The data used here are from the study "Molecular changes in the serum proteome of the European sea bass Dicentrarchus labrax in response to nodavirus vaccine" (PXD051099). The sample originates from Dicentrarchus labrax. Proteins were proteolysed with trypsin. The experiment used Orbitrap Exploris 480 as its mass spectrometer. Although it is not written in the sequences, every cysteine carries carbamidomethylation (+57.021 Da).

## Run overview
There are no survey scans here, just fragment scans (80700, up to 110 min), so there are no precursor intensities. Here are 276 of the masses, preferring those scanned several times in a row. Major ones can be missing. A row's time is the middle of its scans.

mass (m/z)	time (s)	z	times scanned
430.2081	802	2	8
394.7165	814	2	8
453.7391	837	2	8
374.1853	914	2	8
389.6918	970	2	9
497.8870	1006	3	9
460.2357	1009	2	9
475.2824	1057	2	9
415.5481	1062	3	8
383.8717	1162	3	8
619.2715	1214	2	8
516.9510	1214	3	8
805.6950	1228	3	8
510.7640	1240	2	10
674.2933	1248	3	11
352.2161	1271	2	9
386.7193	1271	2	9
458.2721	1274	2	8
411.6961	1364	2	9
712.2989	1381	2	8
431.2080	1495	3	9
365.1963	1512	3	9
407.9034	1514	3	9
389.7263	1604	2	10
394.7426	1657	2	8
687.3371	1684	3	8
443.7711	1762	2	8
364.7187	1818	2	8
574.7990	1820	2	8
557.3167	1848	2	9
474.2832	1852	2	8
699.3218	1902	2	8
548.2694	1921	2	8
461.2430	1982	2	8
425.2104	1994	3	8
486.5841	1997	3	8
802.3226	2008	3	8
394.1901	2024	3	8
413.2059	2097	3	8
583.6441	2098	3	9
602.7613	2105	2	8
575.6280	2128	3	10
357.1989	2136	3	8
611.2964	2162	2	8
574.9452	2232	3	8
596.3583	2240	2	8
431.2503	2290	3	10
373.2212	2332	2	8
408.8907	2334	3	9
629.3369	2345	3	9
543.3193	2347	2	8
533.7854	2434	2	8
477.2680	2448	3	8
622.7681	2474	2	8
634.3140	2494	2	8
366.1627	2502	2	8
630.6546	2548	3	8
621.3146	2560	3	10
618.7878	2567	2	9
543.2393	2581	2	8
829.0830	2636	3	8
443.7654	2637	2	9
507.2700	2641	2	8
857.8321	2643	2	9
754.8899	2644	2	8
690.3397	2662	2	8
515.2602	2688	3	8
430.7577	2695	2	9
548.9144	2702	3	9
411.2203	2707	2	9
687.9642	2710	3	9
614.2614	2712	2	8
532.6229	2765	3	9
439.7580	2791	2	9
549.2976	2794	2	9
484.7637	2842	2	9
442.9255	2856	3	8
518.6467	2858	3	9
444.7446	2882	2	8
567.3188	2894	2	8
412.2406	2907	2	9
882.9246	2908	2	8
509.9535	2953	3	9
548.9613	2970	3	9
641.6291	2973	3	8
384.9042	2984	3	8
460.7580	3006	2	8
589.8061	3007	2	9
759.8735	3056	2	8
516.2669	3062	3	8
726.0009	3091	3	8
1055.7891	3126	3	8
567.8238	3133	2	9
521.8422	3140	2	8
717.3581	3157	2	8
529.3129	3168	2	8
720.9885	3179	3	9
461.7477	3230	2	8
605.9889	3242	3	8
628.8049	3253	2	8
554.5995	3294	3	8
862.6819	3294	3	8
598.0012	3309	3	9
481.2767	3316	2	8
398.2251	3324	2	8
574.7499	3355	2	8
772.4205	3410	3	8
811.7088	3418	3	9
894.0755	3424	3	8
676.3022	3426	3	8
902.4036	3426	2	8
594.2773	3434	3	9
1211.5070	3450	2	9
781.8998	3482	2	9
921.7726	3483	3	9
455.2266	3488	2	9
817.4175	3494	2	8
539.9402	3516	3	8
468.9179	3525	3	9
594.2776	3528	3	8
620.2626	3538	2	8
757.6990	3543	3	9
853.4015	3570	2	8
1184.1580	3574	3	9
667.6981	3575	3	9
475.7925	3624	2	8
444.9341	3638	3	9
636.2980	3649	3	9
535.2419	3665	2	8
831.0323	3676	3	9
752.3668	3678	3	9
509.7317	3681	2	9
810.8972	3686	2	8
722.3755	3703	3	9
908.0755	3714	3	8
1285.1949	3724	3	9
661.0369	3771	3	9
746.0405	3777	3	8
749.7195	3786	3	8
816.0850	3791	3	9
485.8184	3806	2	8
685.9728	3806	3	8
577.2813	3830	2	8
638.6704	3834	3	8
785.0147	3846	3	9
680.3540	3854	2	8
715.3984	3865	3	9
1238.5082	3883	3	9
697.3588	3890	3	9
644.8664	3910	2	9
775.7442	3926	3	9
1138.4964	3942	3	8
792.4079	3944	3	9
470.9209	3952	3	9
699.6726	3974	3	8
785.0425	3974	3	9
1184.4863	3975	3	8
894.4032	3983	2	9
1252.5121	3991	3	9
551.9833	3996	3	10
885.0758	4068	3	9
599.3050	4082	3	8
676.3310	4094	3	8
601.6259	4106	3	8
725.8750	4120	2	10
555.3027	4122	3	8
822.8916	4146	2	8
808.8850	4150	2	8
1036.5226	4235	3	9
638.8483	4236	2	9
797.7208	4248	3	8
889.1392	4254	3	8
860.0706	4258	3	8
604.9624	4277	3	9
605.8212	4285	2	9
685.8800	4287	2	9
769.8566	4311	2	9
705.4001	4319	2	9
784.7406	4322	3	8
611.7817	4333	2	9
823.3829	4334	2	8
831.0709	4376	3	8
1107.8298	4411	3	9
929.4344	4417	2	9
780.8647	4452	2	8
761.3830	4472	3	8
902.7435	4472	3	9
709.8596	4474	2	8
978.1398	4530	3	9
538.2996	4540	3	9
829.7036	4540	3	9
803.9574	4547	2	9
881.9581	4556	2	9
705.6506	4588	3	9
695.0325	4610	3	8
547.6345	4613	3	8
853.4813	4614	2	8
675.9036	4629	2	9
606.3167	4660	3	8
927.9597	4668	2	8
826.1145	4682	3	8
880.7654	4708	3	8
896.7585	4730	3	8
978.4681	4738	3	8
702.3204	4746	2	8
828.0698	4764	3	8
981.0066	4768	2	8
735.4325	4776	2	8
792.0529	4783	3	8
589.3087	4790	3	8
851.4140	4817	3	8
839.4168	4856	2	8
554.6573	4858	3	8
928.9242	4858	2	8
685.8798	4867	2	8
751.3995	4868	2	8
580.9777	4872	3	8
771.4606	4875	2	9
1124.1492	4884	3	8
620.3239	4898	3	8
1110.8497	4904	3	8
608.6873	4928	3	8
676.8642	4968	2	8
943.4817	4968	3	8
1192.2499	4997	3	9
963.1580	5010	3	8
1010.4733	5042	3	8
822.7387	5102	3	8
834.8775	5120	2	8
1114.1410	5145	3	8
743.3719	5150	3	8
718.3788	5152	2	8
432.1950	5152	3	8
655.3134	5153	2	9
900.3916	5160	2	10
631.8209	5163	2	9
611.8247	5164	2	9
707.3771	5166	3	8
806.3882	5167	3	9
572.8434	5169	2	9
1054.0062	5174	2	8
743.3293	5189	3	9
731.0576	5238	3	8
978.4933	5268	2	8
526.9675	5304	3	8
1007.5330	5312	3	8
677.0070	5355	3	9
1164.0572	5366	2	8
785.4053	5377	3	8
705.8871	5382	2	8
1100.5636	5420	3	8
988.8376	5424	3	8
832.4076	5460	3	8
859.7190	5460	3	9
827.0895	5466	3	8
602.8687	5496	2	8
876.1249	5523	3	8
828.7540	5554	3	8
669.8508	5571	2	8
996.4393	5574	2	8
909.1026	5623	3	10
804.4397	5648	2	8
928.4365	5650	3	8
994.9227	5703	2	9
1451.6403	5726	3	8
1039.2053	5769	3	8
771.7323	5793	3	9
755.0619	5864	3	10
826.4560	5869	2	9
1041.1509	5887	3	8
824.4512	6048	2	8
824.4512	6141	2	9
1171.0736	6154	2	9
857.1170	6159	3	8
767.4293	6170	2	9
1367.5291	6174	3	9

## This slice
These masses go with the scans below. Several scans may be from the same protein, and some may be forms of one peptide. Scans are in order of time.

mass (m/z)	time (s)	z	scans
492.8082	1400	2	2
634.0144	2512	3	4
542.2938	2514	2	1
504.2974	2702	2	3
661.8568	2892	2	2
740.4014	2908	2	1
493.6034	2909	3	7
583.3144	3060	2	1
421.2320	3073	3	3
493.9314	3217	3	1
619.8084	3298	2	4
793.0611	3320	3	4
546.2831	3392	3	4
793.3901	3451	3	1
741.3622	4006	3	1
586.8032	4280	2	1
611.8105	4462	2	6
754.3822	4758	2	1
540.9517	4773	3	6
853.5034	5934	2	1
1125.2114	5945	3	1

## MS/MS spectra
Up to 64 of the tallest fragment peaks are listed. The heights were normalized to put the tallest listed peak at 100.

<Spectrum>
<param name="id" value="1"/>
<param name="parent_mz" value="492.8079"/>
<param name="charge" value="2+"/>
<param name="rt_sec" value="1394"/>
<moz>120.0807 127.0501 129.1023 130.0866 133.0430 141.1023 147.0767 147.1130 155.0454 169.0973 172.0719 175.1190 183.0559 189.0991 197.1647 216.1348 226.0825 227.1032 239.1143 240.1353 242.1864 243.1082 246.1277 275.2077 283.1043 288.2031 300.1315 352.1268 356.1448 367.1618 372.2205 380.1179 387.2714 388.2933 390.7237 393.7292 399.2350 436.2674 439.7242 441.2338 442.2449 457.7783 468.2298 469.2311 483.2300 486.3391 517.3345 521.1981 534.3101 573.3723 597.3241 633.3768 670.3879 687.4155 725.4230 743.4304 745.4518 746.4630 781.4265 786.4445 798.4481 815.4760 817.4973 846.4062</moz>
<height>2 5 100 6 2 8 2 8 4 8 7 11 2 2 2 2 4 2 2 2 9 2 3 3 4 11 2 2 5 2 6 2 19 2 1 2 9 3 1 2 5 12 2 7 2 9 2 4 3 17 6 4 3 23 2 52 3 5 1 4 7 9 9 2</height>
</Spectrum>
Fragment annotation: 147.1130 [y1] | 388.2933 [y3] | 227.1032 [b2] | 356.1448 [b3] | 469.2311 [b4] | 597.3241 [b5] | 725.4230 [b6] | 129.1023 [y1-H2O] | 130.0866 [y1-NH3] | 242.1864 [y2-H2O] | 441.2338 [a4]
Likeliest peptide: EPEIKKIK
How sure: 0.90
From: AIG1-type G domain-containing protein (A0A8C4DX72)
Further peaks fit a co-eluting peptide: GNQNSVVLR, 2+, precursor 493.77. Ions: 172.0719 [b2] | 175.1190 [y1] | 288.2031 [y2] | 300.1315 [b3] | 387.2714 [y3] | 486.3391 [y4] | 573.3723 [y5] | 687.4155 [y6] | 815.4760 [y7]

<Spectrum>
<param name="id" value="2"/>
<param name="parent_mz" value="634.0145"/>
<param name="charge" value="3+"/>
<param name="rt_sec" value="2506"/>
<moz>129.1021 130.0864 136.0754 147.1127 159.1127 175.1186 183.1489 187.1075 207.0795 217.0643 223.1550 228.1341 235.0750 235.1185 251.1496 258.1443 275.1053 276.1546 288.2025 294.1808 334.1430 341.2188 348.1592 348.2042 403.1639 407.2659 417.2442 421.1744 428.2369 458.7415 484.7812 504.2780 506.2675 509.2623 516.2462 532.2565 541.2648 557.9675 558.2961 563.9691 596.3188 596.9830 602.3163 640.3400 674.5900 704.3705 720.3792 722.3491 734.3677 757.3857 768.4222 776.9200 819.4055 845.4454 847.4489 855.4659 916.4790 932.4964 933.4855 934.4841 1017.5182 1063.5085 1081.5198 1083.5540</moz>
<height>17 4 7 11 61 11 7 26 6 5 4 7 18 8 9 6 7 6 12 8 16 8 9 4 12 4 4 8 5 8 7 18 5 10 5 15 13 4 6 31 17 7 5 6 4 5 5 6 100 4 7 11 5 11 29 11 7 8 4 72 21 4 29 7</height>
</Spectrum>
Fragment annotation: 147.1127 [y1] | 276.1546 [y2] | 640.3400 [y5] | 855.4659 [y7] | 428.2369 [y7^2] | 484.7812 [y8^2] | 720.3792 [y12^2] | 776.9200 [y13^2] | 845.4454 [y14^2] | 563.9691 [y14^3] | 596.3188 [y15^3] | 348.2042 [b3] | 704.3705 [b6] | 129.1021 [y1-H2O] | 130.0864 [y1-NH3] | 258.1443 [y2-H2O] | 558.2961 [b10-NH3^2] | 183.1489 [a2]
Likeliest peptide: LPHLENLDLSKNHLEK
How sure: 0.99
From: LRRCT domain-containing protein (LOC127367924, A0A8C4H426)
Further peaks fit a co-eluting peptide: SVM(ox)SLTESELR, 2+, precursor 634.31. Ions: 175.1186 [y1] | 187.1075 [b2] | 288.2025 [y2] | 334.1430 [b3] | 417.2442 [y3] | 421.1744 [b4] | 504.2780 [y4] | 734.3677 [y6] | 847.4489 [y7] | 934.4841 [y8] | 1081.5198 [y9]

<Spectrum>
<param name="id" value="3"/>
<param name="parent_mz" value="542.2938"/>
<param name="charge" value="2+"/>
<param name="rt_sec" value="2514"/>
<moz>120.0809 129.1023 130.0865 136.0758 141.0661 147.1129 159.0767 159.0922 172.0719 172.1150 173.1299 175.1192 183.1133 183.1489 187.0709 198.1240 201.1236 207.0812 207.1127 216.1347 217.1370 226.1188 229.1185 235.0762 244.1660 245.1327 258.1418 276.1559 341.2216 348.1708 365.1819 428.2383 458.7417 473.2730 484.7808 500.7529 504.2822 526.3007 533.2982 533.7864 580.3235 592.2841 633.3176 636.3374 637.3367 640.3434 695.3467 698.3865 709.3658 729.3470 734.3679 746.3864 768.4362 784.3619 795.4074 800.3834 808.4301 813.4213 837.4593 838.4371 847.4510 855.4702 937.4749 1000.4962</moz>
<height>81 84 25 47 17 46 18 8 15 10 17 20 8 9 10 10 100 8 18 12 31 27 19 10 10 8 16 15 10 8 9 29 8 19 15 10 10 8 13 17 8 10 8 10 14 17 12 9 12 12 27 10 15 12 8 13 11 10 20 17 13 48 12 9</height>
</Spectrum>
Compared with scan 2, this peptide measures about 816.45 Da lighter. Recurring here: that scan's y1, y2, y5, y7, y7^2 and y8^2.
Fragment annotation: 147.1129 [y1] | 276.1559 [y2] | 526.3007 [y4] | 640.3434 [y5] | 768.4362 [y6] | 855.4702 [y7] | 428.2383 [y7^2] | 484.7808 [y8^2] | 229.1185 [b2] | 695.3467 [b6] | 808.4301 [b7] | 937.4749 [b8] | 129.1023 [y1-H2O] | 130.0865 [y1-NH3] | 258.1418 [y2-H2O] | 837.4593 [y7-H2O] | 838.4371 [y7-NH3] | 201.1236 [a2]
Likeliest peptide: DLSKNHLEK
How sure: 0.99
From: LRRCT domain-containing protein (LOC127367924, A0A8C4H426)

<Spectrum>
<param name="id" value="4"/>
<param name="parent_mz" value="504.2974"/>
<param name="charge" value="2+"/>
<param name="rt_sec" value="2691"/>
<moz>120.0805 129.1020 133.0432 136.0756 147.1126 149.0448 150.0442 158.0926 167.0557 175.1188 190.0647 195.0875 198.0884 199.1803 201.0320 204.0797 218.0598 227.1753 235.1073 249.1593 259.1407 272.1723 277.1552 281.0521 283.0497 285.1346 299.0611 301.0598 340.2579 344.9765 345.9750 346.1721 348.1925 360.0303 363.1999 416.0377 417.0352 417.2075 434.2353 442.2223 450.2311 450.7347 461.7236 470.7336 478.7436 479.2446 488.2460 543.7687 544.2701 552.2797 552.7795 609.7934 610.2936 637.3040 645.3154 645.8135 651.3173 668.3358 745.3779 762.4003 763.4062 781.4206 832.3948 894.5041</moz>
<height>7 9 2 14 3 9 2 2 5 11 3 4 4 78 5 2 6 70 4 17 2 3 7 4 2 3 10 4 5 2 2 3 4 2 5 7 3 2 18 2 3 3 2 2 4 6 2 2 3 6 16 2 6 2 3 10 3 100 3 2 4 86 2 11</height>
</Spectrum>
Fragment annotation: 175.1188 [y1] | 363.1999 [y3] | 434.2353 [y4] | 668.3358 [y6] | 781.4206 [y7] | 894.5041 [y8] | 227.1753 [b2] | 340.2579 [b3] | 158.0926 [y1-NH3] | 259.1407 [y2-NH3] | 346.1721 [y3-NH3] | 417.2075 [y4-NH3] | 488.2460 [y5-NH3] | 763.4062 [y7-H2O] | 199.1803 [a2] | 235.1073 [int. YA] | 249.1593 [int. IY-CO] | 277.1552 [int. IY] | 348.1925 [int. IYA] | 136.0756 [immonium Y]
Likeliest peptide: LLIYAASTR
How sure: 0.99
From: Ig-like domain-containing protein (A0A8C4DWF8)

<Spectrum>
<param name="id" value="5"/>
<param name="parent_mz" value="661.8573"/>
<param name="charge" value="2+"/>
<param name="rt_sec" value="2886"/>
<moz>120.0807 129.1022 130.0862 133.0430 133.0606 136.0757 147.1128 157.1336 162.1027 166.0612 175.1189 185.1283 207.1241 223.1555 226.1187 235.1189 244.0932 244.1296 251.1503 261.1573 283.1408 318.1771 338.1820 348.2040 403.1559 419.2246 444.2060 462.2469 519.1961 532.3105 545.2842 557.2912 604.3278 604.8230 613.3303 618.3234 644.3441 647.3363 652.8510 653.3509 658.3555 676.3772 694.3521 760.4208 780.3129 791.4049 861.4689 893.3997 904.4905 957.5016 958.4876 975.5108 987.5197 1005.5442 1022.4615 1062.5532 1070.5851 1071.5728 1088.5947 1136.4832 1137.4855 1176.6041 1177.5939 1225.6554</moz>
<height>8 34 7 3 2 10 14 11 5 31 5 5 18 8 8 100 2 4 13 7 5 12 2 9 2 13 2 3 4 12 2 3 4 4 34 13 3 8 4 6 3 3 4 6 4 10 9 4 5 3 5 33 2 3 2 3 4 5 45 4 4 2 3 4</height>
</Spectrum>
Fragment annotation: 147.1128 [y1] | 261.1573 [y2] | 318.1771 [y3] | 419.2246 [y4] | 532.3105 [y5] | 647.3363 [y6] | 760.4208 [y7] | 861.4689 [y8] | 975.5108 [y9] | 1088.5947 [y10] | 1225.6554 [y11] | 613.3303 [y11^2] | 235.1189 [b2] | 348.2040 [b3] | 462.2469 [b4] | 676.3772 [b6] | 791.4049 [b7] | 904.4905 [b8] | 1005.5442 [b9] | 1062.5532 [b10] | 1176.6041 [b11] | 129.1022 [y1-H2O] | 130.0862 [y1-NH3] | 244.1296 [y2-NH3] | 957.5016 [y9-H2O] | 958.4876 [y9-NH3] | 1070.5851 [y10-H2O] | 1071.5728 [y10-NH3] | 604.3278 [y11-H2O^2] | 604.8230 [y11-NH3^2] | 545.2842 [b5-H2O] | 987.5197 [b9-H2O] | 207.1241 [a2] | 652.8510 [precursor-H2O^2] | 223.1555 [int. HL-CO] | 251.1503 [int. HL] | 444.2060 [int. NTLD] | 653.3509 [precursor-H2O^2+i]
Likeliest peptide: PHLNTLDLTGNK
How sure: 0.99
From: LRRCT domain-containing protein (LOC127367924, A0A8C4H426)

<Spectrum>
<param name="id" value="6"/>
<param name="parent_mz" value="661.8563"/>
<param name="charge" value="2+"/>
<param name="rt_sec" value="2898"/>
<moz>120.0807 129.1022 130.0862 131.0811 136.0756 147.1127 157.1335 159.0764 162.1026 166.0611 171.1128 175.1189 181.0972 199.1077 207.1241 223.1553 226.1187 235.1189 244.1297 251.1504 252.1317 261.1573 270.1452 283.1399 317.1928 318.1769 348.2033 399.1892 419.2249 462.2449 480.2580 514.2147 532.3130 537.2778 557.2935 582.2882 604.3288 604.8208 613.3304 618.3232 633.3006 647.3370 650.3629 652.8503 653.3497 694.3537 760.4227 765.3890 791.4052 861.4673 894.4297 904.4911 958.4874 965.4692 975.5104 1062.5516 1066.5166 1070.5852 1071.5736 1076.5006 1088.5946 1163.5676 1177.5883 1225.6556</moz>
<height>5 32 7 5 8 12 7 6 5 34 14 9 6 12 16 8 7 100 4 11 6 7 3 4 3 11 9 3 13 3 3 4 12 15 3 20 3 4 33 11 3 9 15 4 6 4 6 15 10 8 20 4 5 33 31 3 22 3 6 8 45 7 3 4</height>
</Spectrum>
Same precursor as scan 5 and at about the same time. Shared peaks include scan 5's y5, y6, y7, y8, y9, y10, y11 and y11^2.
Fragment annotation: 147.1127 [y1] | 261.1573 [y2] | 318.1769 [y3] | 419.2249 [y4] | 532.3130 [y5] | 647.3370 [y6] | 760.4227 [y7] | 861.4673 [y8] | 975.5104 [y9] | 1088.5946 [y10] | 1225.6556 [y11] | 613.3304 [y11^2] | 235.1189 [b2] | 348.2033 [b3] | 462.2449 [b4] | 791.4052 [b7] | 904.4911 [b8] | 1062.5516 [b10] | 129.1022 [y1-H2O] | 130.0862 [y1-NH3] | 244.1297 [y2-NH3] | 958.4874 [y9-NH3] | 1070.5852 [y10-H2O] | 1071.5736 [y10-NH3] | 604.3288 [y11-H2O^2] | 604.8208 [y11-NH3^2] | 207.1241 [a2] | 652.8503 [precursor-H2O^2] | 653.3497 [precursor-NH3^2] | 131.0811 [int. TG-CO] | 159.0764 [int. TG] | 223.1553 [int. HL-CO] | 251.1504 [int. HL]
Likeliest peptide: PHLNTLDLTGNK
How sure: 0.99
From: LRRCT domain-containing protein (LOC127367924, A0A8C4H426)

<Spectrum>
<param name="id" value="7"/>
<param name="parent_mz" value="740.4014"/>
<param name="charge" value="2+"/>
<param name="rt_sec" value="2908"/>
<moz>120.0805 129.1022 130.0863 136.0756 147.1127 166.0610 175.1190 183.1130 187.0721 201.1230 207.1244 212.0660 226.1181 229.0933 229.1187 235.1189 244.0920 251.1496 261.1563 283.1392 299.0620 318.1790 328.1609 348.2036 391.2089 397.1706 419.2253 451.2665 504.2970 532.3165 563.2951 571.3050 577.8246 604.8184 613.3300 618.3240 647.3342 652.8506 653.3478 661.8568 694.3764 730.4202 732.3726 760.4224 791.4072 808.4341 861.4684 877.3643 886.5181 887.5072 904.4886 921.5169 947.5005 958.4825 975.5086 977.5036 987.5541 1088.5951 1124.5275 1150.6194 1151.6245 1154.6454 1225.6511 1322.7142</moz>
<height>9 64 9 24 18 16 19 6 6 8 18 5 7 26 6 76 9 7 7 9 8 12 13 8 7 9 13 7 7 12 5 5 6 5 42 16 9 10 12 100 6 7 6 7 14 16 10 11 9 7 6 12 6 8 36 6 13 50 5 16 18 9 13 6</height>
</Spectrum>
Fragment annotation: 147.1127 [y1] | 261.1563 [y2] | 318.1790 [y3] | 419.2253 [y4] | 532.3165 [y5] | 647.3342 [y6] | 760.4224 [y7] | 861.4684 [y8] | 975.5086 [y9] | 1088.5951 [y10] | 1225.6511 [y11] | 613.3300 [y11^2] | 1322.7142 [y12] | 661.8568 [y12^2] | 391.2089 [b4] | 504.2970 [b5] | 947.5005 [b9] | 130.0863 [y1-NH3] | 958.4825 [y9-NH3] | 604.8184 [y11-NH3^2] | 652.8506 [y12-H2O^2] | 653.3478 [y12-NH3^2] | 129.1022 [a2] | 201.1230 [int. LD-CO] | 207.1244 [int. PH-CO] | 229.1187 [int. LD] | 235.1189 [int. PH] | 251.1496 [int. HL] | 348.2036 [int. PHL] | 563.2951 [int. PHLNT]
Likeliest peptide: GVPHLNTLDLTGNK at M+1
How sure: 0.99
From: LRRCT domain-containing protein (LOC127367924, A0A8C4H426)

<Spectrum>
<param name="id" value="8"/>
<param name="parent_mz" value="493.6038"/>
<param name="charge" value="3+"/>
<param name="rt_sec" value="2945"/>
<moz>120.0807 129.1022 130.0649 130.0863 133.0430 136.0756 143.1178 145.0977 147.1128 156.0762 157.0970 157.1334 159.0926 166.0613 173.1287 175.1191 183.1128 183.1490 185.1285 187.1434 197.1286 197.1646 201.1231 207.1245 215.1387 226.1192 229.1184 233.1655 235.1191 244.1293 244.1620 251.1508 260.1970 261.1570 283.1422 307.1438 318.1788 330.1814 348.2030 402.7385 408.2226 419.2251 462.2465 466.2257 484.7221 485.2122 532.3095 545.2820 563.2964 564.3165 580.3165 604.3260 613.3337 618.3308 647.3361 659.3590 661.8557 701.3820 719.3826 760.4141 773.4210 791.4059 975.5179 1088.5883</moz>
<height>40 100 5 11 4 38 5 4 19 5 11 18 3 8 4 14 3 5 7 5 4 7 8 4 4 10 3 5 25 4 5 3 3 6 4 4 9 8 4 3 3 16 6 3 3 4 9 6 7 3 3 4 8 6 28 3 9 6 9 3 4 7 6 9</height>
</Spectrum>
Compared with scan 5, this peptide measures about 156.09 Da heavier. The peaks in common include scan 5's y3, y4, y5, y6, y7, y9, y10 and y11^2. Shifted by that mass: scan 5's b4 to 618.3308 (b6 here).
Fragment annotation: 147.1128 [y1] | 261.1570 [y2] | 318.1788 [y3] | 419.2251 [y4] | 532.3095 [y5] | 647.3361 [y6] | 760.4141 [y7] | 975.5179 [y9] | 1088.5883 [y10] | 613.3337 [y11^2] | 661.8557 [y12^2] | 157.0970 [b2] | 618.3308 [b6] | 719.3826 [b7] | 130.0863 [y1-NH3] | 244.1293 [y2-NH3] | 604.3260 [y11-H2O^2] | 701.3820 [b7-H2O] | 408.2226 [b8-NH3^2] | 129.1022 [a2] | 187.1434 [int. TL-CO] | 197.1286 [int. VP] | 201.1231 [int. LD-CO] | 207.1245 [int. PH-CO] | 215.1387 [int. TL] | 229.1184 [int. LD] | 235.1191 [int. PH] | 251.1508 [int. HL] | 348.2030 [int. PHL] | 462.2465 [int. PHLN] | 563.2964 [int. PHLNT]
Likeliest peptide: GVPHLNTLDLTGNK
How sure: 0.99
From: LRRCT domain-containing protein (LOC127367924, A0A8C4H426)

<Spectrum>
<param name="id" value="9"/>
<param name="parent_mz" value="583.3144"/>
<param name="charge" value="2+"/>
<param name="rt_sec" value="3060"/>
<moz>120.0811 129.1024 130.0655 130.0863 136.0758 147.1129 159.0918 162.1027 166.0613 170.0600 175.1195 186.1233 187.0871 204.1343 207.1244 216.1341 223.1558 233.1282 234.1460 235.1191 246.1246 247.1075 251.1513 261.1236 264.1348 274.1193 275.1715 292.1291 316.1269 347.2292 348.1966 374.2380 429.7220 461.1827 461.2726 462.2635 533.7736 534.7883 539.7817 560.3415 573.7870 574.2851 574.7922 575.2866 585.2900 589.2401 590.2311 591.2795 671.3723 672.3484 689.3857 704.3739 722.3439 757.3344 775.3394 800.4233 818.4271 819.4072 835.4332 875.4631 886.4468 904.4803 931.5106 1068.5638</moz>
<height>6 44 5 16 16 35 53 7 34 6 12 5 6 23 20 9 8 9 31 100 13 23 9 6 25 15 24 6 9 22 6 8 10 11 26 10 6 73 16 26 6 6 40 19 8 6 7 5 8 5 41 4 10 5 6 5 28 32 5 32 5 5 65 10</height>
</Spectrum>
Fragment annotation: 147.1129 [y1] | 234.1460 [y2] | 347.2292 [y3] | 689.3857 [y6] | 818.4271 [y7] | 931.5106 [y8] | 1068.5638 [y9] | 534.7883 [y9^2] | 235.1191 [b2] | 704.3739 [b6] | 819.4072 [b7] | 129.1024 [y1-H2O] | 130.0863 [y1-NH3] | 216.1341 [y2-H2O] | 671.3723 [y6-H2O] | 672.3484 [y6-NH3] | 800.4233 [y7-H2O] | 207.1244 [a2] | 223.1558 [int. HL-CO] | 251.1513 [int. HL]
Likeliest peptide: PHLENLDLSK
How sure: 0.99
From: LRRCT domain-containing protein (LOC127367924, A0A8C4H426)

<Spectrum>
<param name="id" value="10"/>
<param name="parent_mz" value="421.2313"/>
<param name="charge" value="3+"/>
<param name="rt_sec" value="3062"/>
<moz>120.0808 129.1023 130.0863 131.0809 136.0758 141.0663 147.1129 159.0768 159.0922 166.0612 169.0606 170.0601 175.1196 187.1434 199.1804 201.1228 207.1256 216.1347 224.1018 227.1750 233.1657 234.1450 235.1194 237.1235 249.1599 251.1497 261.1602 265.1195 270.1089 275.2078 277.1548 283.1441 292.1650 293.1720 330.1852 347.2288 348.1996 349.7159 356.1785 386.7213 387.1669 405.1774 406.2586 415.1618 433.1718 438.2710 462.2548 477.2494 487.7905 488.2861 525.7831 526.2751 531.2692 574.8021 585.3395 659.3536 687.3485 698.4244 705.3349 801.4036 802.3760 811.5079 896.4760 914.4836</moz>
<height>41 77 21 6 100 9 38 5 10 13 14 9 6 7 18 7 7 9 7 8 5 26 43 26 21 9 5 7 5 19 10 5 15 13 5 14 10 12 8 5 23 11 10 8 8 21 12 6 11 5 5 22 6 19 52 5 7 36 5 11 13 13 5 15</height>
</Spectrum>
Against scan 9, this peptide measures about 96.06 Da heavier. Recurring here: that scan's y1, y2 and y3. Shifted by that mass: scan 9's y7 to 914.4836 (y8 here).
Fragment annotation: 147.1129 [y1] | 234.1450 [y2] | 347.2288 [y3] | 462.2548 [y4] | 801.4036 [y7] | 914.4836 [y8] | 526.2751 [y9^2] | 574.8021 [y10^2] | 348.1996 [b3] | 687.3485 [b6] | 129.1023 [y1-H2O] | 130.0863 [y1-NH3] | 216.1347 [y2-H2O] | 896.4760 [y8-H2O] | 659.3536 [a6] | 477.2494 [int. PHLE]
Likeliest peptide: LPHLEN(-nh3)LDLSK
How sure: 0.70
Other possibilities: something else - 0.30
From: LRRCT domain-containing protein (LOC127367924, A0A8C4H426), if the peptide is right

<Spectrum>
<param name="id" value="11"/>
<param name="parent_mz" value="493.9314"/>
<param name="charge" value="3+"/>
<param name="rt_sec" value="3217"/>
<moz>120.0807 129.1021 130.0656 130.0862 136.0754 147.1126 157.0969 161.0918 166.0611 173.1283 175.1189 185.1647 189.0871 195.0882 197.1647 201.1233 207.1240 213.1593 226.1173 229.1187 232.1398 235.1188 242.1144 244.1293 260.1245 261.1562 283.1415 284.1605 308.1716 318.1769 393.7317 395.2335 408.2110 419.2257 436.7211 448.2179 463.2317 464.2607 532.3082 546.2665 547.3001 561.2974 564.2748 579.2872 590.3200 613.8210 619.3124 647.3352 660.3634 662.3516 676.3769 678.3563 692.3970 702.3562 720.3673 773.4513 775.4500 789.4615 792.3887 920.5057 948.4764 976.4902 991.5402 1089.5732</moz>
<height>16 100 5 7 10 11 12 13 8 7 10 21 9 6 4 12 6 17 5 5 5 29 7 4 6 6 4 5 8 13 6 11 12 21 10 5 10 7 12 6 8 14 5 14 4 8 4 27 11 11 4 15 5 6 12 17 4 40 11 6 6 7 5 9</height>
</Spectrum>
Against scan 8, the neutral mass is about 0.98 Da heavier. Shared peaks include scan 8's b2, y1, y2, y3, y4, y5 and y6. Shifted by that mass, divided by the ion's charge: scan 8's b7 to 720.3673, y9 to 976.4902, y10 to 1089.5732, y11^2 to 613.8210, y12^2 to 662.3516.
Fragment annotation: 147.1126 [y1] | 261.1562 [y2] | 318.1769 [y3] | 419.2257 [y4] | 532.3082 [y5] | 647.3352 [y6] | 976.4902 [y9] | 1089.5732 [y10] | 613.8210 [y11^2] | 662.3516 [y12^2] | 157.0969 [b2] | 720.3673 [b7] | 948.4764 [b9] | 130.0862 [y1-NH3] | 244.1293 [y2-NH3] | 702.3562 [b7-H2O] | 129.1021 [a2] | 463.2317 [int. PHLN(deam)] | 564.2748 [int. PHLN(deam)T]
Likeliest peptide: GVPHLN(deam)TLDLTGNK
How sure: 0.99
From: LRRCT domain-containing protein (LOC127367924, A0A8C4H426)

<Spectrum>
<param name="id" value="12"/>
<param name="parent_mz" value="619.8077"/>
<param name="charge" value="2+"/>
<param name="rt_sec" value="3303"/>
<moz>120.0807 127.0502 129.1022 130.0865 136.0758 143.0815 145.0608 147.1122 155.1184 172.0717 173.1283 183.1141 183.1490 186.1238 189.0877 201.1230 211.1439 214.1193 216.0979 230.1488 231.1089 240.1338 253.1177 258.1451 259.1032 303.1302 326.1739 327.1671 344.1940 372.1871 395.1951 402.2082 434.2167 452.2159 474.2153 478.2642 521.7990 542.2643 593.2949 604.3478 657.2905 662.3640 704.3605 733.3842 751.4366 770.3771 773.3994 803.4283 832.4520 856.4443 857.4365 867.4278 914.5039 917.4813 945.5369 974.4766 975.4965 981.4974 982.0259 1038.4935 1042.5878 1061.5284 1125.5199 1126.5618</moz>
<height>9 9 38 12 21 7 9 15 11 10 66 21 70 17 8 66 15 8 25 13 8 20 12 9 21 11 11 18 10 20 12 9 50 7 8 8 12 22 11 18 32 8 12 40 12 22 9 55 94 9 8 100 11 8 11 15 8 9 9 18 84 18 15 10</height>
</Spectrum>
Fragment annotation: 147.1122 [y1] | 395.1951 [y3] | 542.2643 [y4] | 657.2905 [y5] | 770.3771 [y6] | 867.4278 [y7] | 434.2167 [y7^2] | 1038.4935 [y9] | 1125.5199 [y10] | 201.1230 [b2] | 258.1451 [b3] | 372.1871 [b4] | 129.1022 [y1-H2O] | 130.0865 [y1-NH3] | 478.2642 [y4-CH4SO] | 593.2949 [y5-CH4SO] | 803.4283 [y7-CH4SO] | 1061.5284 [y10-CH4SO] | 183.1141 [b2-H2O] | 240.1338 [b3-H2O] | 452.2159 [b5-NH3] | 173.1283 [a2] | 230.1488 [a3] | 344.1940 [a4] | 259.1032 [int. SGN] | 120.0807 [immonium F]
Likeliest peptide: LSGNPLDFM(ox)TK
How sure: 0.99
From: LRRCT domain-containing protein (LOC127367924, A0A8C4H426)

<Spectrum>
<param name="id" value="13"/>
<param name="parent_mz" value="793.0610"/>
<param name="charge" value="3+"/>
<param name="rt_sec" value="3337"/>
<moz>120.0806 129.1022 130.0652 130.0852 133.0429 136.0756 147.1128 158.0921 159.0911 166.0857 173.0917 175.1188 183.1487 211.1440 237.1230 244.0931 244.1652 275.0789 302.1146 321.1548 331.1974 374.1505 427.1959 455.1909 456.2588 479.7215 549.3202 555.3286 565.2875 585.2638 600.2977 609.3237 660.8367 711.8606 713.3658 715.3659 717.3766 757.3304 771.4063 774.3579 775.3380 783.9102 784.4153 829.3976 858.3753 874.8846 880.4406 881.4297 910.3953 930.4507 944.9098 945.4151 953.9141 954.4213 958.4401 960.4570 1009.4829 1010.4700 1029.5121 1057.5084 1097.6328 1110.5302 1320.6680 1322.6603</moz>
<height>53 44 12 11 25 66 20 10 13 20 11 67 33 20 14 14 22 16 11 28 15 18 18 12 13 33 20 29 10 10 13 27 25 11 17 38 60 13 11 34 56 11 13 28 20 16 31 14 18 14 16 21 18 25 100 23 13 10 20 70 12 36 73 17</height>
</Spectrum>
Fragment annotation: 147.1128 [y1] | 717.3766 [y7] | 880.4406 [y8] | 1009.4829 [y9] | 1110.5302 [y10] | 1320.6680 [y12] | 660.8367 [y12^2] | 456.2588 [b4] | 555.3286 [b5] | 829.3976 [b7] | 958.4401 [b8] | 479.7215 [b8^2] | 1057.5084 [b9] | 129.1022 [y1-H2O] | 130.0852 [y1-NH3] | 930.4507 [a8] | 1029.5121 [a9] | 183.1487 [int. PL-CO] | 211.1440 [int. PL] | 244.0931 [int. NE] | 275.0789 [int. CN] | 374.1505 [int. VCN] | 133.0429 [immonium C(cam)] | 136.0756 [immonium Y]
Likeliest peptide: RAEVVCNEVPLTEYPSEGLSK
How sure: 0.99
From: LRRCT domain-containing protein (LOC127367924, A0A8C4H426)

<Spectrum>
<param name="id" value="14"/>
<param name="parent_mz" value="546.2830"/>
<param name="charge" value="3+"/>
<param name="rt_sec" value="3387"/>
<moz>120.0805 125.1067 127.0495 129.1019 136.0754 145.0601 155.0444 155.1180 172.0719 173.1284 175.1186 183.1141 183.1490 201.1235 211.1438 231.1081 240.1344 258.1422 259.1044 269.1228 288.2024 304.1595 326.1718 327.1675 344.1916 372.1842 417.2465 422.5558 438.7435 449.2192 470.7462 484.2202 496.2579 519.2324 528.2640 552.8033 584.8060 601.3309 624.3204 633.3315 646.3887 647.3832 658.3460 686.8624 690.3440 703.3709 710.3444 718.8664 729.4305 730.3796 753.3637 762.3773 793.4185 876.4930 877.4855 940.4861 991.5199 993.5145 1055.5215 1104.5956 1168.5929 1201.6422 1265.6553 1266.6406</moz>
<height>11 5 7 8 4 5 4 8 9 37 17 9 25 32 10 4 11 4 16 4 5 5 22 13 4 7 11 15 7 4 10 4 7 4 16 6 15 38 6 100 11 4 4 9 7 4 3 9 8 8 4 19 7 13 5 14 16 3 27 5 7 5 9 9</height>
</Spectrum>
Against scan 12, the neutral mass is about 398.23 Da heavier. The peaks in common include that scan's b2, b3 and b4. Shifted by that mass: that scan's y3 to 793.4185 (y6 here), y4 to 940.4861 (y7 here), y5 to 1055.5215 (y8 here), y6 to 1168.5929 (y9 here), y7 to 1265.6553 (y10 here).
Fragment annotation: 175.1186 [y1] | 304.1595 [y2] | 417.2465 [y3] | 646.3887 [y5] | 793.4185 [y6] | 940.4861 [y7] | 470.7462 [y7^2] | 1055.5215 [y8] | 528.2640 [y8^2] | 1168.5929 [y9] | 584.8060 [y9^2] | 1265.6553 [y10] | 633.3315 [y10^2] | 690.3440 [y11^2] | 718.8664 [y12^2] | 762.3773 [y13^2] | 201.1235 [b2] | 258.1422 [b3] | 372.1842 [b4] | 876.4930 [y7-CH4SO] | 991.5199 [y8-CH4SO] | 1104.5956 [y9-CH4SO] | 552.8033 [y9-CH4SO^2] | 601.3309 [y10-CH4SO^2] | 624.3204 [y10-H2O^2] | 686.8624 [y12-CH4SO^2] | 710.3444 [y12-NH3^2] | 730.3796 [y13-CH4SO^2] | 753.3637 [y13-H2O^2] | 183.1141 [b2-H2O] | 240.1344 [b3-H2O] | 658.3460 [b12-H2O^2] | 173.1284 [a2] | 344.1916 [a4] | 127.0495 [int. SG-H2O] | 145.0601 [int. SG] | 172.0719 [int. GN] | 183.1490 [int. PL-CO] | 211.1438 [int. PL] | 259.1044 [int. SGN] | 269.1228 [int. GNP] | 326.1718 [int. PLD] | 120.0805 [immonium F]
Likeliest peptide: LSGNPLDFM(ox)TKLER
How sure: 0.99
From: LRRCT domain-containing protein (LOC127367924, A0A8C4H426)

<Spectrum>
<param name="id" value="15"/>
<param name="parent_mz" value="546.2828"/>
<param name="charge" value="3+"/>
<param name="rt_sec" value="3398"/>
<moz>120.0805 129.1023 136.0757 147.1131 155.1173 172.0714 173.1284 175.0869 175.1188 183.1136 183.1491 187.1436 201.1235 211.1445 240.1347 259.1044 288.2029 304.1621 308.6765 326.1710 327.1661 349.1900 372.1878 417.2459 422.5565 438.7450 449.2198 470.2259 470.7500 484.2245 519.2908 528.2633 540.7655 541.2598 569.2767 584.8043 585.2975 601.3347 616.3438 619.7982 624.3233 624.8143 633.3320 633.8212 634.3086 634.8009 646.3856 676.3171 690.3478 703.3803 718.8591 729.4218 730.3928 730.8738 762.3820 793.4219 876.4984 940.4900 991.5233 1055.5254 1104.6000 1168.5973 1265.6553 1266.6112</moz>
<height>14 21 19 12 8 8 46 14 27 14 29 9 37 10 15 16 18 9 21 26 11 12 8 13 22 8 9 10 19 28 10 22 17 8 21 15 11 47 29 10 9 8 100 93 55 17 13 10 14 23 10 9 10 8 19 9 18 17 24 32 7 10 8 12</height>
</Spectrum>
Same precursor as scan 14 and at about the same time. Recurring here: that scan's y8^2, y9, y9^2, y10, y10^2, y11^2, y12^2 and y13^2.
Fragment annotation: 175.1188 [y1] | 304.1621 [y2] | 417.2459 [y3] | 646.3856 [y5] | 793.4219 [y6] | 940.4900 [y7] | 470.7500 [y7^2] | 1055.5254 [y8] | 528.2633 [y8^2] | 1168.5973 [y9] | 584.8043 [y9^2] | 1265.6553 [y10] | 633.3320 [y10^2] | 690.3478 [y11^2] | 718.8591 [y12^2] | 762.3820 [y13^2] | 201.1235 [b2] | 372.1878 [b4] | 729.4218 [y6-CH4SO] | 876.4984 [y7-CH4SO] | 991.5233 [y8-CH4SO] | 1104.6000 [y9-CH4SO] | 601.3347 [y10-CH4SO^2] | 624.3233 [y10-H2O^2] | 624.8143 [y10-NH3^2] | 183.1136 [b2-H2O] | 240.1347 [b3-H2O] | 173.1284 [a2] | 259.1044 [int. SGN] | 326.1710 [int. PLD] | 120.0805 [immonium F]
Likeliest peptide: LSGNPLDFM(ox)TKLER
How sure: 0.99
From: LRRCT domain-containing protein (LOC127367924, A0A8C4H426)

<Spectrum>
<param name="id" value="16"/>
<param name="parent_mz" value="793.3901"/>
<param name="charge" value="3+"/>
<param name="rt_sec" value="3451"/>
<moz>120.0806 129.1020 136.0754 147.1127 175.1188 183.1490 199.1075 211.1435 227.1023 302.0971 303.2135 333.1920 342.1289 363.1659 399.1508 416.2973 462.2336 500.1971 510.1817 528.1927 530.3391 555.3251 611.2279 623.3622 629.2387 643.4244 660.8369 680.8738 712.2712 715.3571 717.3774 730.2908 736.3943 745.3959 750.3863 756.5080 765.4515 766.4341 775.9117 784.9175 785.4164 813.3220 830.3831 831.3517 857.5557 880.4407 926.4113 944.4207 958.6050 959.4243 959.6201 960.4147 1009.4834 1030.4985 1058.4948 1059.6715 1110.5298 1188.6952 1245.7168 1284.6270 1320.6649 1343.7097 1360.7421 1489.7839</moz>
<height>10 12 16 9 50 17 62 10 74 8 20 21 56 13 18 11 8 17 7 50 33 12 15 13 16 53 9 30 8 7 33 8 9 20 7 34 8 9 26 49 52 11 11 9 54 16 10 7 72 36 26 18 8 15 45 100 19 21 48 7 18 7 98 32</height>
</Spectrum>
Against scan 13, this peptide measures about 0.99 Da heavier. Recurring here: scan 13's b5, y1, y7, y8, y9, y10, y12 and y12^2. Shifted by that mass: that scan's b7 to 830.3831, b8 to 959.4243, b9 to 1058.4948.
Fragment annotation: 147.1127 [y1] | 717.3774 [y7] | 880.4407 [y8] | 1009.4834 [y9] | 1110.5298 [y10] | 1320.6649 [y12] | 660.8369 [y12^2] | 555.3251 [b5] | 715.3571 [b6] | 830.3831 [b7] | 959.4243 [b8] | 1058.4948 [b9] | 129.1020 [y1-H2O] | 1030.4985 [a9] | 136.0754 [immonium Y]
Likeliest peptide: RAEVVCN(deam)EVPLTEYPSEGLSK
How sure: 0.90
From: LRRCT domain-containing protein (LOC127367924, A0A8C4H426)

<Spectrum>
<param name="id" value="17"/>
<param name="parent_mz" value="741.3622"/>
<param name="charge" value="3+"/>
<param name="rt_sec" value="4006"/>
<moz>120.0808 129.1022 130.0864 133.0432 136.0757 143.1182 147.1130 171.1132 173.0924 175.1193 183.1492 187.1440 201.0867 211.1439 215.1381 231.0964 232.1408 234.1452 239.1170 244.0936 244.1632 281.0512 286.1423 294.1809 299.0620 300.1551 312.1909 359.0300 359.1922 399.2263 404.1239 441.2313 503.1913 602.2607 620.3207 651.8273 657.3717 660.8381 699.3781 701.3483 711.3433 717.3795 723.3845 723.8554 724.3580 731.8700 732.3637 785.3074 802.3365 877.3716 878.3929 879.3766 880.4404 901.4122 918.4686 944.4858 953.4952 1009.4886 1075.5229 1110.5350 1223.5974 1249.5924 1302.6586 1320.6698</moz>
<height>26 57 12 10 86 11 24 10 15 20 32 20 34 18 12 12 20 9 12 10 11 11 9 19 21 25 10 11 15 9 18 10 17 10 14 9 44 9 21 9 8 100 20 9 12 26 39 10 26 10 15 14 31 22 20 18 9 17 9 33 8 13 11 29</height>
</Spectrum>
Fragment annotation: 147.1130 [y1] | 234.1452 [y2] | 620.3207 [y6] | 717.3795 [y7] | 359.1922 [y7^2] | 880.4404 [y8] | 1009.4886 [y9] | 1110.5350 [y10] | 1320.6698 [y12] | 660.8381 [y12^2] | 1075.5229 [y19^2] | 201.0867 [b2] | 300.1551 [b3] | 399.2263 [b4] | 802.3365 [b7] | 901.4122 [b8] | 129.1022 [y1-H2O] | 130.0864 [y1-NH3] | 699.3781 [y7-H2O] | 1302.6586 [y12-H2O] | 651.8273 [y12-H2O^2] | 785.3074 [b7-NH3] | 173.0924 [a2] | 143.1182 [int. GL-CO] | 171.1132 [int. GL] | 183.1492 [int. PL-CO] | 187.1440 [int. LT-CO] | 211.1439 [int. PL] | 215.1381 [int. LT] | 231.0964 [int. TE] | 244.0936 [int. NE] | 294.1809 [int. PLT-H2O] | 312.1909 [int. PLT] | 404.1239 [int. CNE] | 441.2313 [int. PLTE] | 503.1913 [int. VCNE] | 701.3483 [int. PLTEYP] | 133.0432 [immonium C(cam)] | 136.0757 [immonium Y]
Likeliest peptide: AEVVCNEVPLTEYPSEGLSK at M+1
How sure: 0.99
From: LRRCT domain-containing protein (LOC127367924, A0A8C4H426)

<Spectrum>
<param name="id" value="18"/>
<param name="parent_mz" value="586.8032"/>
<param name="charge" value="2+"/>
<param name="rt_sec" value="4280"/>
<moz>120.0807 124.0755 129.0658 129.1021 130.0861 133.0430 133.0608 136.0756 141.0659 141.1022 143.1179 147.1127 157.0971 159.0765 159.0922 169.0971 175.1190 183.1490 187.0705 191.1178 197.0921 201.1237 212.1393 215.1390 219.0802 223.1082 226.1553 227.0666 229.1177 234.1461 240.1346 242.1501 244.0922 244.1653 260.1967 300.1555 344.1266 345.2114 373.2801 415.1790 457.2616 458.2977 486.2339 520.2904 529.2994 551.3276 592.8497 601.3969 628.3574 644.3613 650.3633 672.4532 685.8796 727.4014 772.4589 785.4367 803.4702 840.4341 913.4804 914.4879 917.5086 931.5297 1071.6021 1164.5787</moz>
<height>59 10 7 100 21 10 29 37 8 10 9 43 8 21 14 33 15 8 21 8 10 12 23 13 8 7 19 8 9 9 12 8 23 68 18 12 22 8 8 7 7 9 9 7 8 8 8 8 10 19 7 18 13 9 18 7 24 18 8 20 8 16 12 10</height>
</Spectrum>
Fragment annotation: 147.1127 [y1] | 244.1653 [y2] | 345.2114 [y3] | 458.2977 [y4] | 727.4014 [y7] | 129.1021 [y1-H2O] | 130.0861 [y1-NH3] | 226.1553 [y2-H2O] | 143.1179 [a2]
Likeliest peptide: LGM(ox)QGPDLTPK
How sure: 0.85
Other possibilities: something else - 0.15
From: Transmembrane protein 65 (tmem65, A0A8P4GFD3)

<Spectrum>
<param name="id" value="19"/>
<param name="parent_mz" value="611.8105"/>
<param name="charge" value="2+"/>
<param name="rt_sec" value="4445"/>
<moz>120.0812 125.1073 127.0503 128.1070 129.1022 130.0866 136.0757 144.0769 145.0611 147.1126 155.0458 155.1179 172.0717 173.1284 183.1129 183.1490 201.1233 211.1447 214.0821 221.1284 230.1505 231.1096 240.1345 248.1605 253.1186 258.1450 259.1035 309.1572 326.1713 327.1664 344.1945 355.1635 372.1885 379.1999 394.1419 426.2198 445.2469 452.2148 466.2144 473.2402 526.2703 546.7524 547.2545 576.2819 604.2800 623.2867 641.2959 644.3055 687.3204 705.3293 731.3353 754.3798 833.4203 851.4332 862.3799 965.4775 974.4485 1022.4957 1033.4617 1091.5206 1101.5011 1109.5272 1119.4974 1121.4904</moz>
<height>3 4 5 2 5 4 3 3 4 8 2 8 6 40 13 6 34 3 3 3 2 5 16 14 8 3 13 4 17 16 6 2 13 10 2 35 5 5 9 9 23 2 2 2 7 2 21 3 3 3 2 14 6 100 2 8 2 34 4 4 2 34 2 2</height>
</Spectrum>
Against scan 12, the neutral mass is about 15.99 Da lighter. Recurring here: that scan's b2, b3, b4 and y1. Moved by the same mass: scan 12's y3 to 379.1999, y4 to 526.2703, y5 to 641.2959, y6 to 754.3798, y7 to 851.4332.
Fragment annotation: 147.1126 [y1] | 248.1605 [y2] | 379.1999 [y3] | 526.2703 [y4] | 641.2959 [y5] | 754.3798 [y6] | 851.4332 [y7] | 426.2198 [y7^2] | 965.4775 [y8] | 1022.4957 [y9] | 1109.5272 [y10] | 201.1233 [b2] | 258.1450 [b3] | 372.1885 [b4] | 129.1022 [y1-H2O] | 130.0866 [y1-NH3] | 623.2867 [y5-H2O] | 833.4203 [y7-H2O] | 1091.5206 [y10-H2O] | 546.7524 [y10-NH3^2] | 183.1129 [b2-H2O] | 240.1345 [b3-H2O] | 355.1635 [b4-NH3] | 452.2148 [b5-NH3] | 173.1284 [a2] | 230.1505 [a3] | 344.1945 [a4] | 127.0503 [int. SG-H2O] | 144.0769 [int. GN-CO] | 145.0611 [int. SG] | 172.0717 [int. GN] | 183.1490 [int. PL-CO] | 211.1447 [int. PL] | 259.1035 [int. SGN] | 326.1713 [int. PLD] | 394.1419 [int. DFM] | 473.2402 [int. PLDF] | 604.2800 [int. PLDFM] | 705.3293 [int. PLDFMT] | 120.0812 [immonium F] | 547.2545 [y10-NH3^2+i]
Likeliest peptide: LSGNPLDFMTK
How sure: 0.99
From: LRRCT domain-containing protein (LOC127367924, A0A8C4H426)

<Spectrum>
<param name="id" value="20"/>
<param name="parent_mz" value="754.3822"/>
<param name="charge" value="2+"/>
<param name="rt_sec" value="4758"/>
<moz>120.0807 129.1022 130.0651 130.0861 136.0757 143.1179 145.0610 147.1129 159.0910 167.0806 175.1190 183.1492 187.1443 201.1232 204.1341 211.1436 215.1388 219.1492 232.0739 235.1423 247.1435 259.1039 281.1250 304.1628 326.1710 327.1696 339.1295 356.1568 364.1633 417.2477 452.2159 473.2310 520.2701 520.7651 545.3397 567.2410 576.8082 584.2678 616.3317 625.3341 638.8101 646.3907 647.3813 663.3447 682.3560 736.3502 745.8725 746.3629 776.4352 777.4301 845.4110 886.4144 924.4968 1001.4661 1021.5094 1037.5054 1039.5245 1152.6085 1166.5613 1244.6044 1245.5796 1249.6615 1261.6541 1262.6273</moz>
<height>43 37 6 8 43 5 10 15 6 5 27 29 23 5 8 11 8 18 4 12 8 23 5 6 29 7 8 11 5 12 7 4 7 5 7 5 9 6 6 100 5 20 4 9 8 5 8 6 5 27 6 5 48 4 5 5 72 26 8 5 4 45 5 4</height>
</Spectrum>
Relative to scan 15, the neutral mass is about 129.08 Da lighter. Recurring here: scan 15's y1, y2, y3 and y5. Moved by the same mass, divided by the ion's charge: scan 15's y9 to 1039.5245 (y8 here), y9^2 to 520.2701 (y8^2 here).
Fragment annotation: 175.1190 [y1] | 304.1628 [y2] | 417.2477 [y3] | 545.3397 [y4] | 646.3907 [y5] | 777.4301 [y6] | 924.4968 [y7] | 1039.5245 [y8] | 520.2701 [y8^2] | 1152.6085 [y9] | 576.8082 [y9^2] | 1249.6615 [y10] | 625.3341 [y10^2] | 682.3560 [y11^2] | 145.0610 [b2] | 259.1039 [b3] | 356.1568 [b4] | 584.2678 [b6] | 1021.5094 [y8-H2O] | 616.3317 [y10-H2O^2] | 339.1295 [b4-NH3] | 452.2159 [b5-NH3] | 567.2410 [b6-NH3] | 745.8725 [precursor-NH3^2] | 183.1492 [int. PL-CO] | 211.1436 [int. PL] | 326.1710 [int. PLD] | 120.0807 [immonium F]
Likeliest peptide: SGNPLDFMTKLER
How sure: 0.99
From: LRRCT domain-containing protein (LOC127367924, A0A8C4H426)

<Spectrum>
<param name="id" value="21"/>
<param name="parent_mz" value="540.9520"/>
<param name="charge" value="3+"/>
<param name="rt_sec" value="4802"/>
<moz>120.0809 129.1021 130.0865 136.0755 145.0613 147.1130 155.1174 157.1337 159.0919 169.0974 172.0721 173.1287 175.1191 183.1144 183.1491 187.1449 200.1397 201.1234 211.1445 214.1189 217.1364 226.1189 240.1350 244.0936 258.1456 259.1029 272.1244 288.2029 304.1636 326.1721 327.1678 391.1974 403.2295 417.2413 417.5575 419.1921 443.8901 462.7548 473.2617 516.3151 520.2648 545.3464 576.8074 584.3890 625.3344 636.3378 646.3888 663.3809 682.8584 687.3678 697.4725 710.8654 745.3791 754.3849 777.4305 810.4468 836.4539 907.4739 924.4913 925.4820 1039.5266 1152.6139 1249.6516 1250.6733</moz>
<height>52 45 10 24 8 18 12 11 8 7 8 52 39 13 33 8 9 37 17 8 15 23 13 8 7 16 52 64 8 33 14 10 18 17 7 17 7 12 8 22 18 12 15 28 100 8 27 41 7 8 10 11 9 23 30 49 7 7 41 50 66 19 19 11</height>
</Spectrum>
Compared with scan 15, this peptide measures about 15.99 Da lighter. The peaks in common include that scan's b2, y1, y2, y3 and y5. Moved by the same mass, divided by the ion's charge: that scan's y6 to 777.4305, y7 to 924.4913, y7^2 to 462.7548, y8 to 1039.5266, y8^2 to 520.2648.
Fragment annotation: 175.1191 [y1] | 304.1636 [y2] | 417.2413 [y3] | 545.3464 [y4] | 646.3888 [y5] | 777.4305 [y6] | 924.4913 [y7] | 462.7548 [y7^2] | 1039.5266 [y8] | 520.2648 [y8^2] | 1152.6139 [y9] | 576.8074 [y9^2] | 1249.6516 [y10] | 625.3344 [y10^2] | 710.8654 [y12^2] | 754.3849 [y13^2] | 201.1234 [b2] | 258.1456 [b3] | 907.4739 [y7-NH3] | 745.3791 [y13-H2O^2] | 183.1144 [b2-H2O] | 240.1350 [b3-H2O] | 173.1287 [a2] | 145.0613 [int. SG] | 172.0721 [int. GN] | 183.1491 [int. PL-CO] | 211.1445 [int. PL] | 259.1029 [int. SGN] | 326.1721 [int. PLD] | 120.0809 [immonium F]
Likeliest peptide: LSGNPLDFMTKLER
How sure: 0.99
From: LRRCT domain-containing protein (LOC127367924, A0A8C4H426)

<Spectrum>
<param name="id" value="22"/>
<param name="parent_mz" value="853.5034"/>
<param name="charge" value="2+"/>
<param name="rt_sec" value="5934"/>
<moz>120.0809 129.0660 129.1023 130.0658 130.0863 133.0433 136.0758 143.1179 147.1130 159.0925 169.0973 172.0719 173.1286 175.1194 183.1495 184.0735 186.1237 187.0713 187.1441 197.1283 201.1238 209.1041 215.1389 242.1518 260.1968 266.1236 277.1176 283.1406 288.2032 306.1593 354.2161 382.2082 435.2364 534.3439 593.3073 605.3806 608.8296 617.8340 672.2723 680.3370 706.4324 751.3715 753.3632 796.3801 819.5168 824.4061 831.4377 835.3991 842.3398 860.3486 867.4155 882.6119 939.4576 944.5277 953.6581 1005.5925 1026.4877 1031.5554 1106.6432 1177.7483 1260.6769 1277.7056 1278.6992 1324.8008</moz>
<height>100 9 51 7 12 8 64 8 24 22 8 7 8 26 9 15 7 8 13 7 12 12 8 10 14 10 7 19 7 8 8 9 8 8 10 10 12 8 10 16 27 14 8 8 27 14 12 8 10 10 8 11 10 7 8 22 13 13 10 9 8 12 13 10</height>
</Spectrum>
Fragment annotation: 147.1130 [y1] | 260.1968 [y2] | 882.6119 [y8] | 1324.8008 [y12] | 169.0973 [b2] | 283.1406 [b3] | 382.2082 [b4] | 753.3632 [b7] | 824.4061 [b8] | 617.8340 [b12^2] | 129.1023 [y1-H2O] | 130.0863 [y1-NH3] | 608.8296 [b12-H2O^2] | 354.2161 [a4] | 306.1593 [int. HAP] | 120.0809 [immonium F]
Likeliest peptide: PANVFSHAPLLSLVLK
How sure: 0.99
From: LRRCT domain-containing protein (LOC127367924, A0A8C4H426)

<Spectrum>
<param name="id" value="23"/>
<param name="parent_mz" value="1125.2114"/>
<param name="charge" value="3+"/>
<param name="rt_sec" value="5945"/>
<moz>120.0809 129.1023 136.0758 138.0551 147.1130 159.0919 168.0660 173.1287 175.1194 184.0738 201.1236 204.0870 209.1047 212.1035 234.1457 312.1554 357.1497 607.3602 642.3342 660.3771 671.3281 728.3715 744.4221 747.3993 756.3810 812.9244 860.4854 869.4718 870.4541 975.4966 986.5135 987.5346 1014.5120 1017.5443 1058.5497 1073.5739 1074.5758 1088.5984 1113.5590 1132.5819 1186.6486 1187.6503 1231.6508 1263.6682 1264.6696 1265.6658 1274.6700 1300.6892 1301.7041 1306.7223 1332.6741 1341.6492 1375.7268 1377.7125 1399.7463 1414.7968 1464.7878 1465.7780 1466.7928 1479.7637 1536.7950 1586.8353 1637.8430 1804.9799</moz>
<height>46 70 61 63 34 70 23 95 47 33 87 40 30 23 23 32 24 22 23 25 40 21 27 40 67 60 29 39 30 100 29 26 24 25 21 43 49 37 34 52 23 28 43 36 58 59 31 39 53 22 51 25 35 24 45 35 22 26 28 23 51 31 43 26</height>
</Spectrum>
Fragment annotation: 147.1130 [y1] | 660.3771 [y6] | 747.3993 [y7] | 860.4854 [y8] | 1088.5984 [y10] | 1274.6700 [y11] | 1375.7268 [y12] | 357.1497 [b3] | 129.1023 [y1-H2O] | 159.0919 [immonium W]
Likeliest peptide: NNQIETADAEWLPNDSSLTWLDLSGNQLTK
How sure: 0.90
From: LRRCT domain-containing protein (LOC127367924, A0A8C4H426)
Further peaks fit a co-eluting peptide: DKKHDATMSVLDIGLLTGFTVDTNDLNLLSK, 3+, precursor 1125.59. Ions: 234.1457 [y2] | 1132.5819 [y10] | 1231.6508 [y11] | 1341.6492 [b12] | 1479.7637 [y13] | 1536.7950 [y14] | 1637.8430 [y15]

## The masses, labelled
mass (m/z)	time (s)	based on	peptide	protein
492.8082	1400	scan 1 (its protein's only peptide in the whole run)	EPEIKKIK	AIG1-type G domain-containing protein (A0A8C4DX72) (rests on one peptide)
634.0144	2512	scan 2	LPHLENLDLSKNHLEK	LRRCT domain-containing protein (A0A8C4H426)
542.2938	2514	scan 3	DLSKNHLEK	LRRCT domain-containing protein (A0A8C4H426)
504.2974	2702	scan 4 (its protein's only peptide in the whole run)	LLIYAASTR	Ig-like domain-containing protein (A0A8C4DWF8) (rests on one peptide)
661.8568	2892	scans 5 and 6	PHLNTLDLTGNK	LRRCT domain-containing protein (A0A8C4H426)
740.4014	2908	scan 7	GVPHLNTLDLTGNK at M+1	LRRCT domain-containing protein (A0A8C4H426)
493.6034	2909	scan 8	GVPHLNTLDLTGNK	LRRCT domain-containing protein (A0A8C4H426)
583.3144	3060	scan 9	PHLENLDLSK	LRRCT domain-containing protein (A0A8C4H426)
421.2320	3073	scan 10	LPHLEN(-nh3)LDLSK (uncertain)	LRRCT domain-containing protein (A0A8C4H426), if the peptide is right
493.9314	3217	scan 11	GVPHLN(deam)TLDLTGNK	LRRCT domain-containing protein (A0A8C4H426)
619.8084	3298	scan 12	LSGNPLDFM(ox)TK	LRRCT domain-containing protein (A0A8C4H426)
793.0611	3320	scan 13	RAEVVCNEVPLTEYPSEGLSK	LRRCT domain-containing protein (A0A8C4H426)
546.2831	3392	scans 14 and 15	LSGNPLDFM(ox)TKLER	LRRCT domain-containing protein (A0A8C4H426)
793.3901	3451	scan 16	RAEVVCN(deam)EVPLTEYPSEGLSK	LRRCT domain-containing protein (A0A8C4H426)
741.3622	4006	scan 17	AEVVCNEVPLTEYPSEGLSK at M+1	LRRCT domain-containing protein (A0A8C4H426)
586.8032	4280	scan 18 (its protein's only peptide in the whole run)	LGM(ox)QGPDLTPK	tmem65 (rests on one peptide)
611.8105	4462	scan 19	LSGNPLDFMTK	LRRCT domain-containing protein (A0A8C4H426)
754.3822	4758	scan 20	SGNPLDFMTKLER	LRRCT domain-containing protein (A0A8C4H426)
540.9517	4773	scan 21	LSGNPLDFMTKLER	LRRCT domain-containing protein (A0A8C4H426)
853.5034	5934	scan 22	PANVFSHAPLLSLVLK	LRRCT domain-containing protein (A0A8C4H426)
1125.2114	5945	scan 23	NNQIETADAEWLPNDSSLTWLDLSGNQLTK	LRRCT domain-containing protein (A0A8C4H426)

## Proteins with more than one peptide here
- Scans 2, 3, 5, 6, 7, 8, 9, 11, 12, 13, 14, 15, 16, 17, 19, 20, 21, 22 and 23: 12 peptides of LRRCT domain-containing protein (LOC127367924, A0A8C4H426). These scans cover residues 32-52, 98-111, 116-161 and 170-199 of its 332 residues. Scan 10 may belong here too.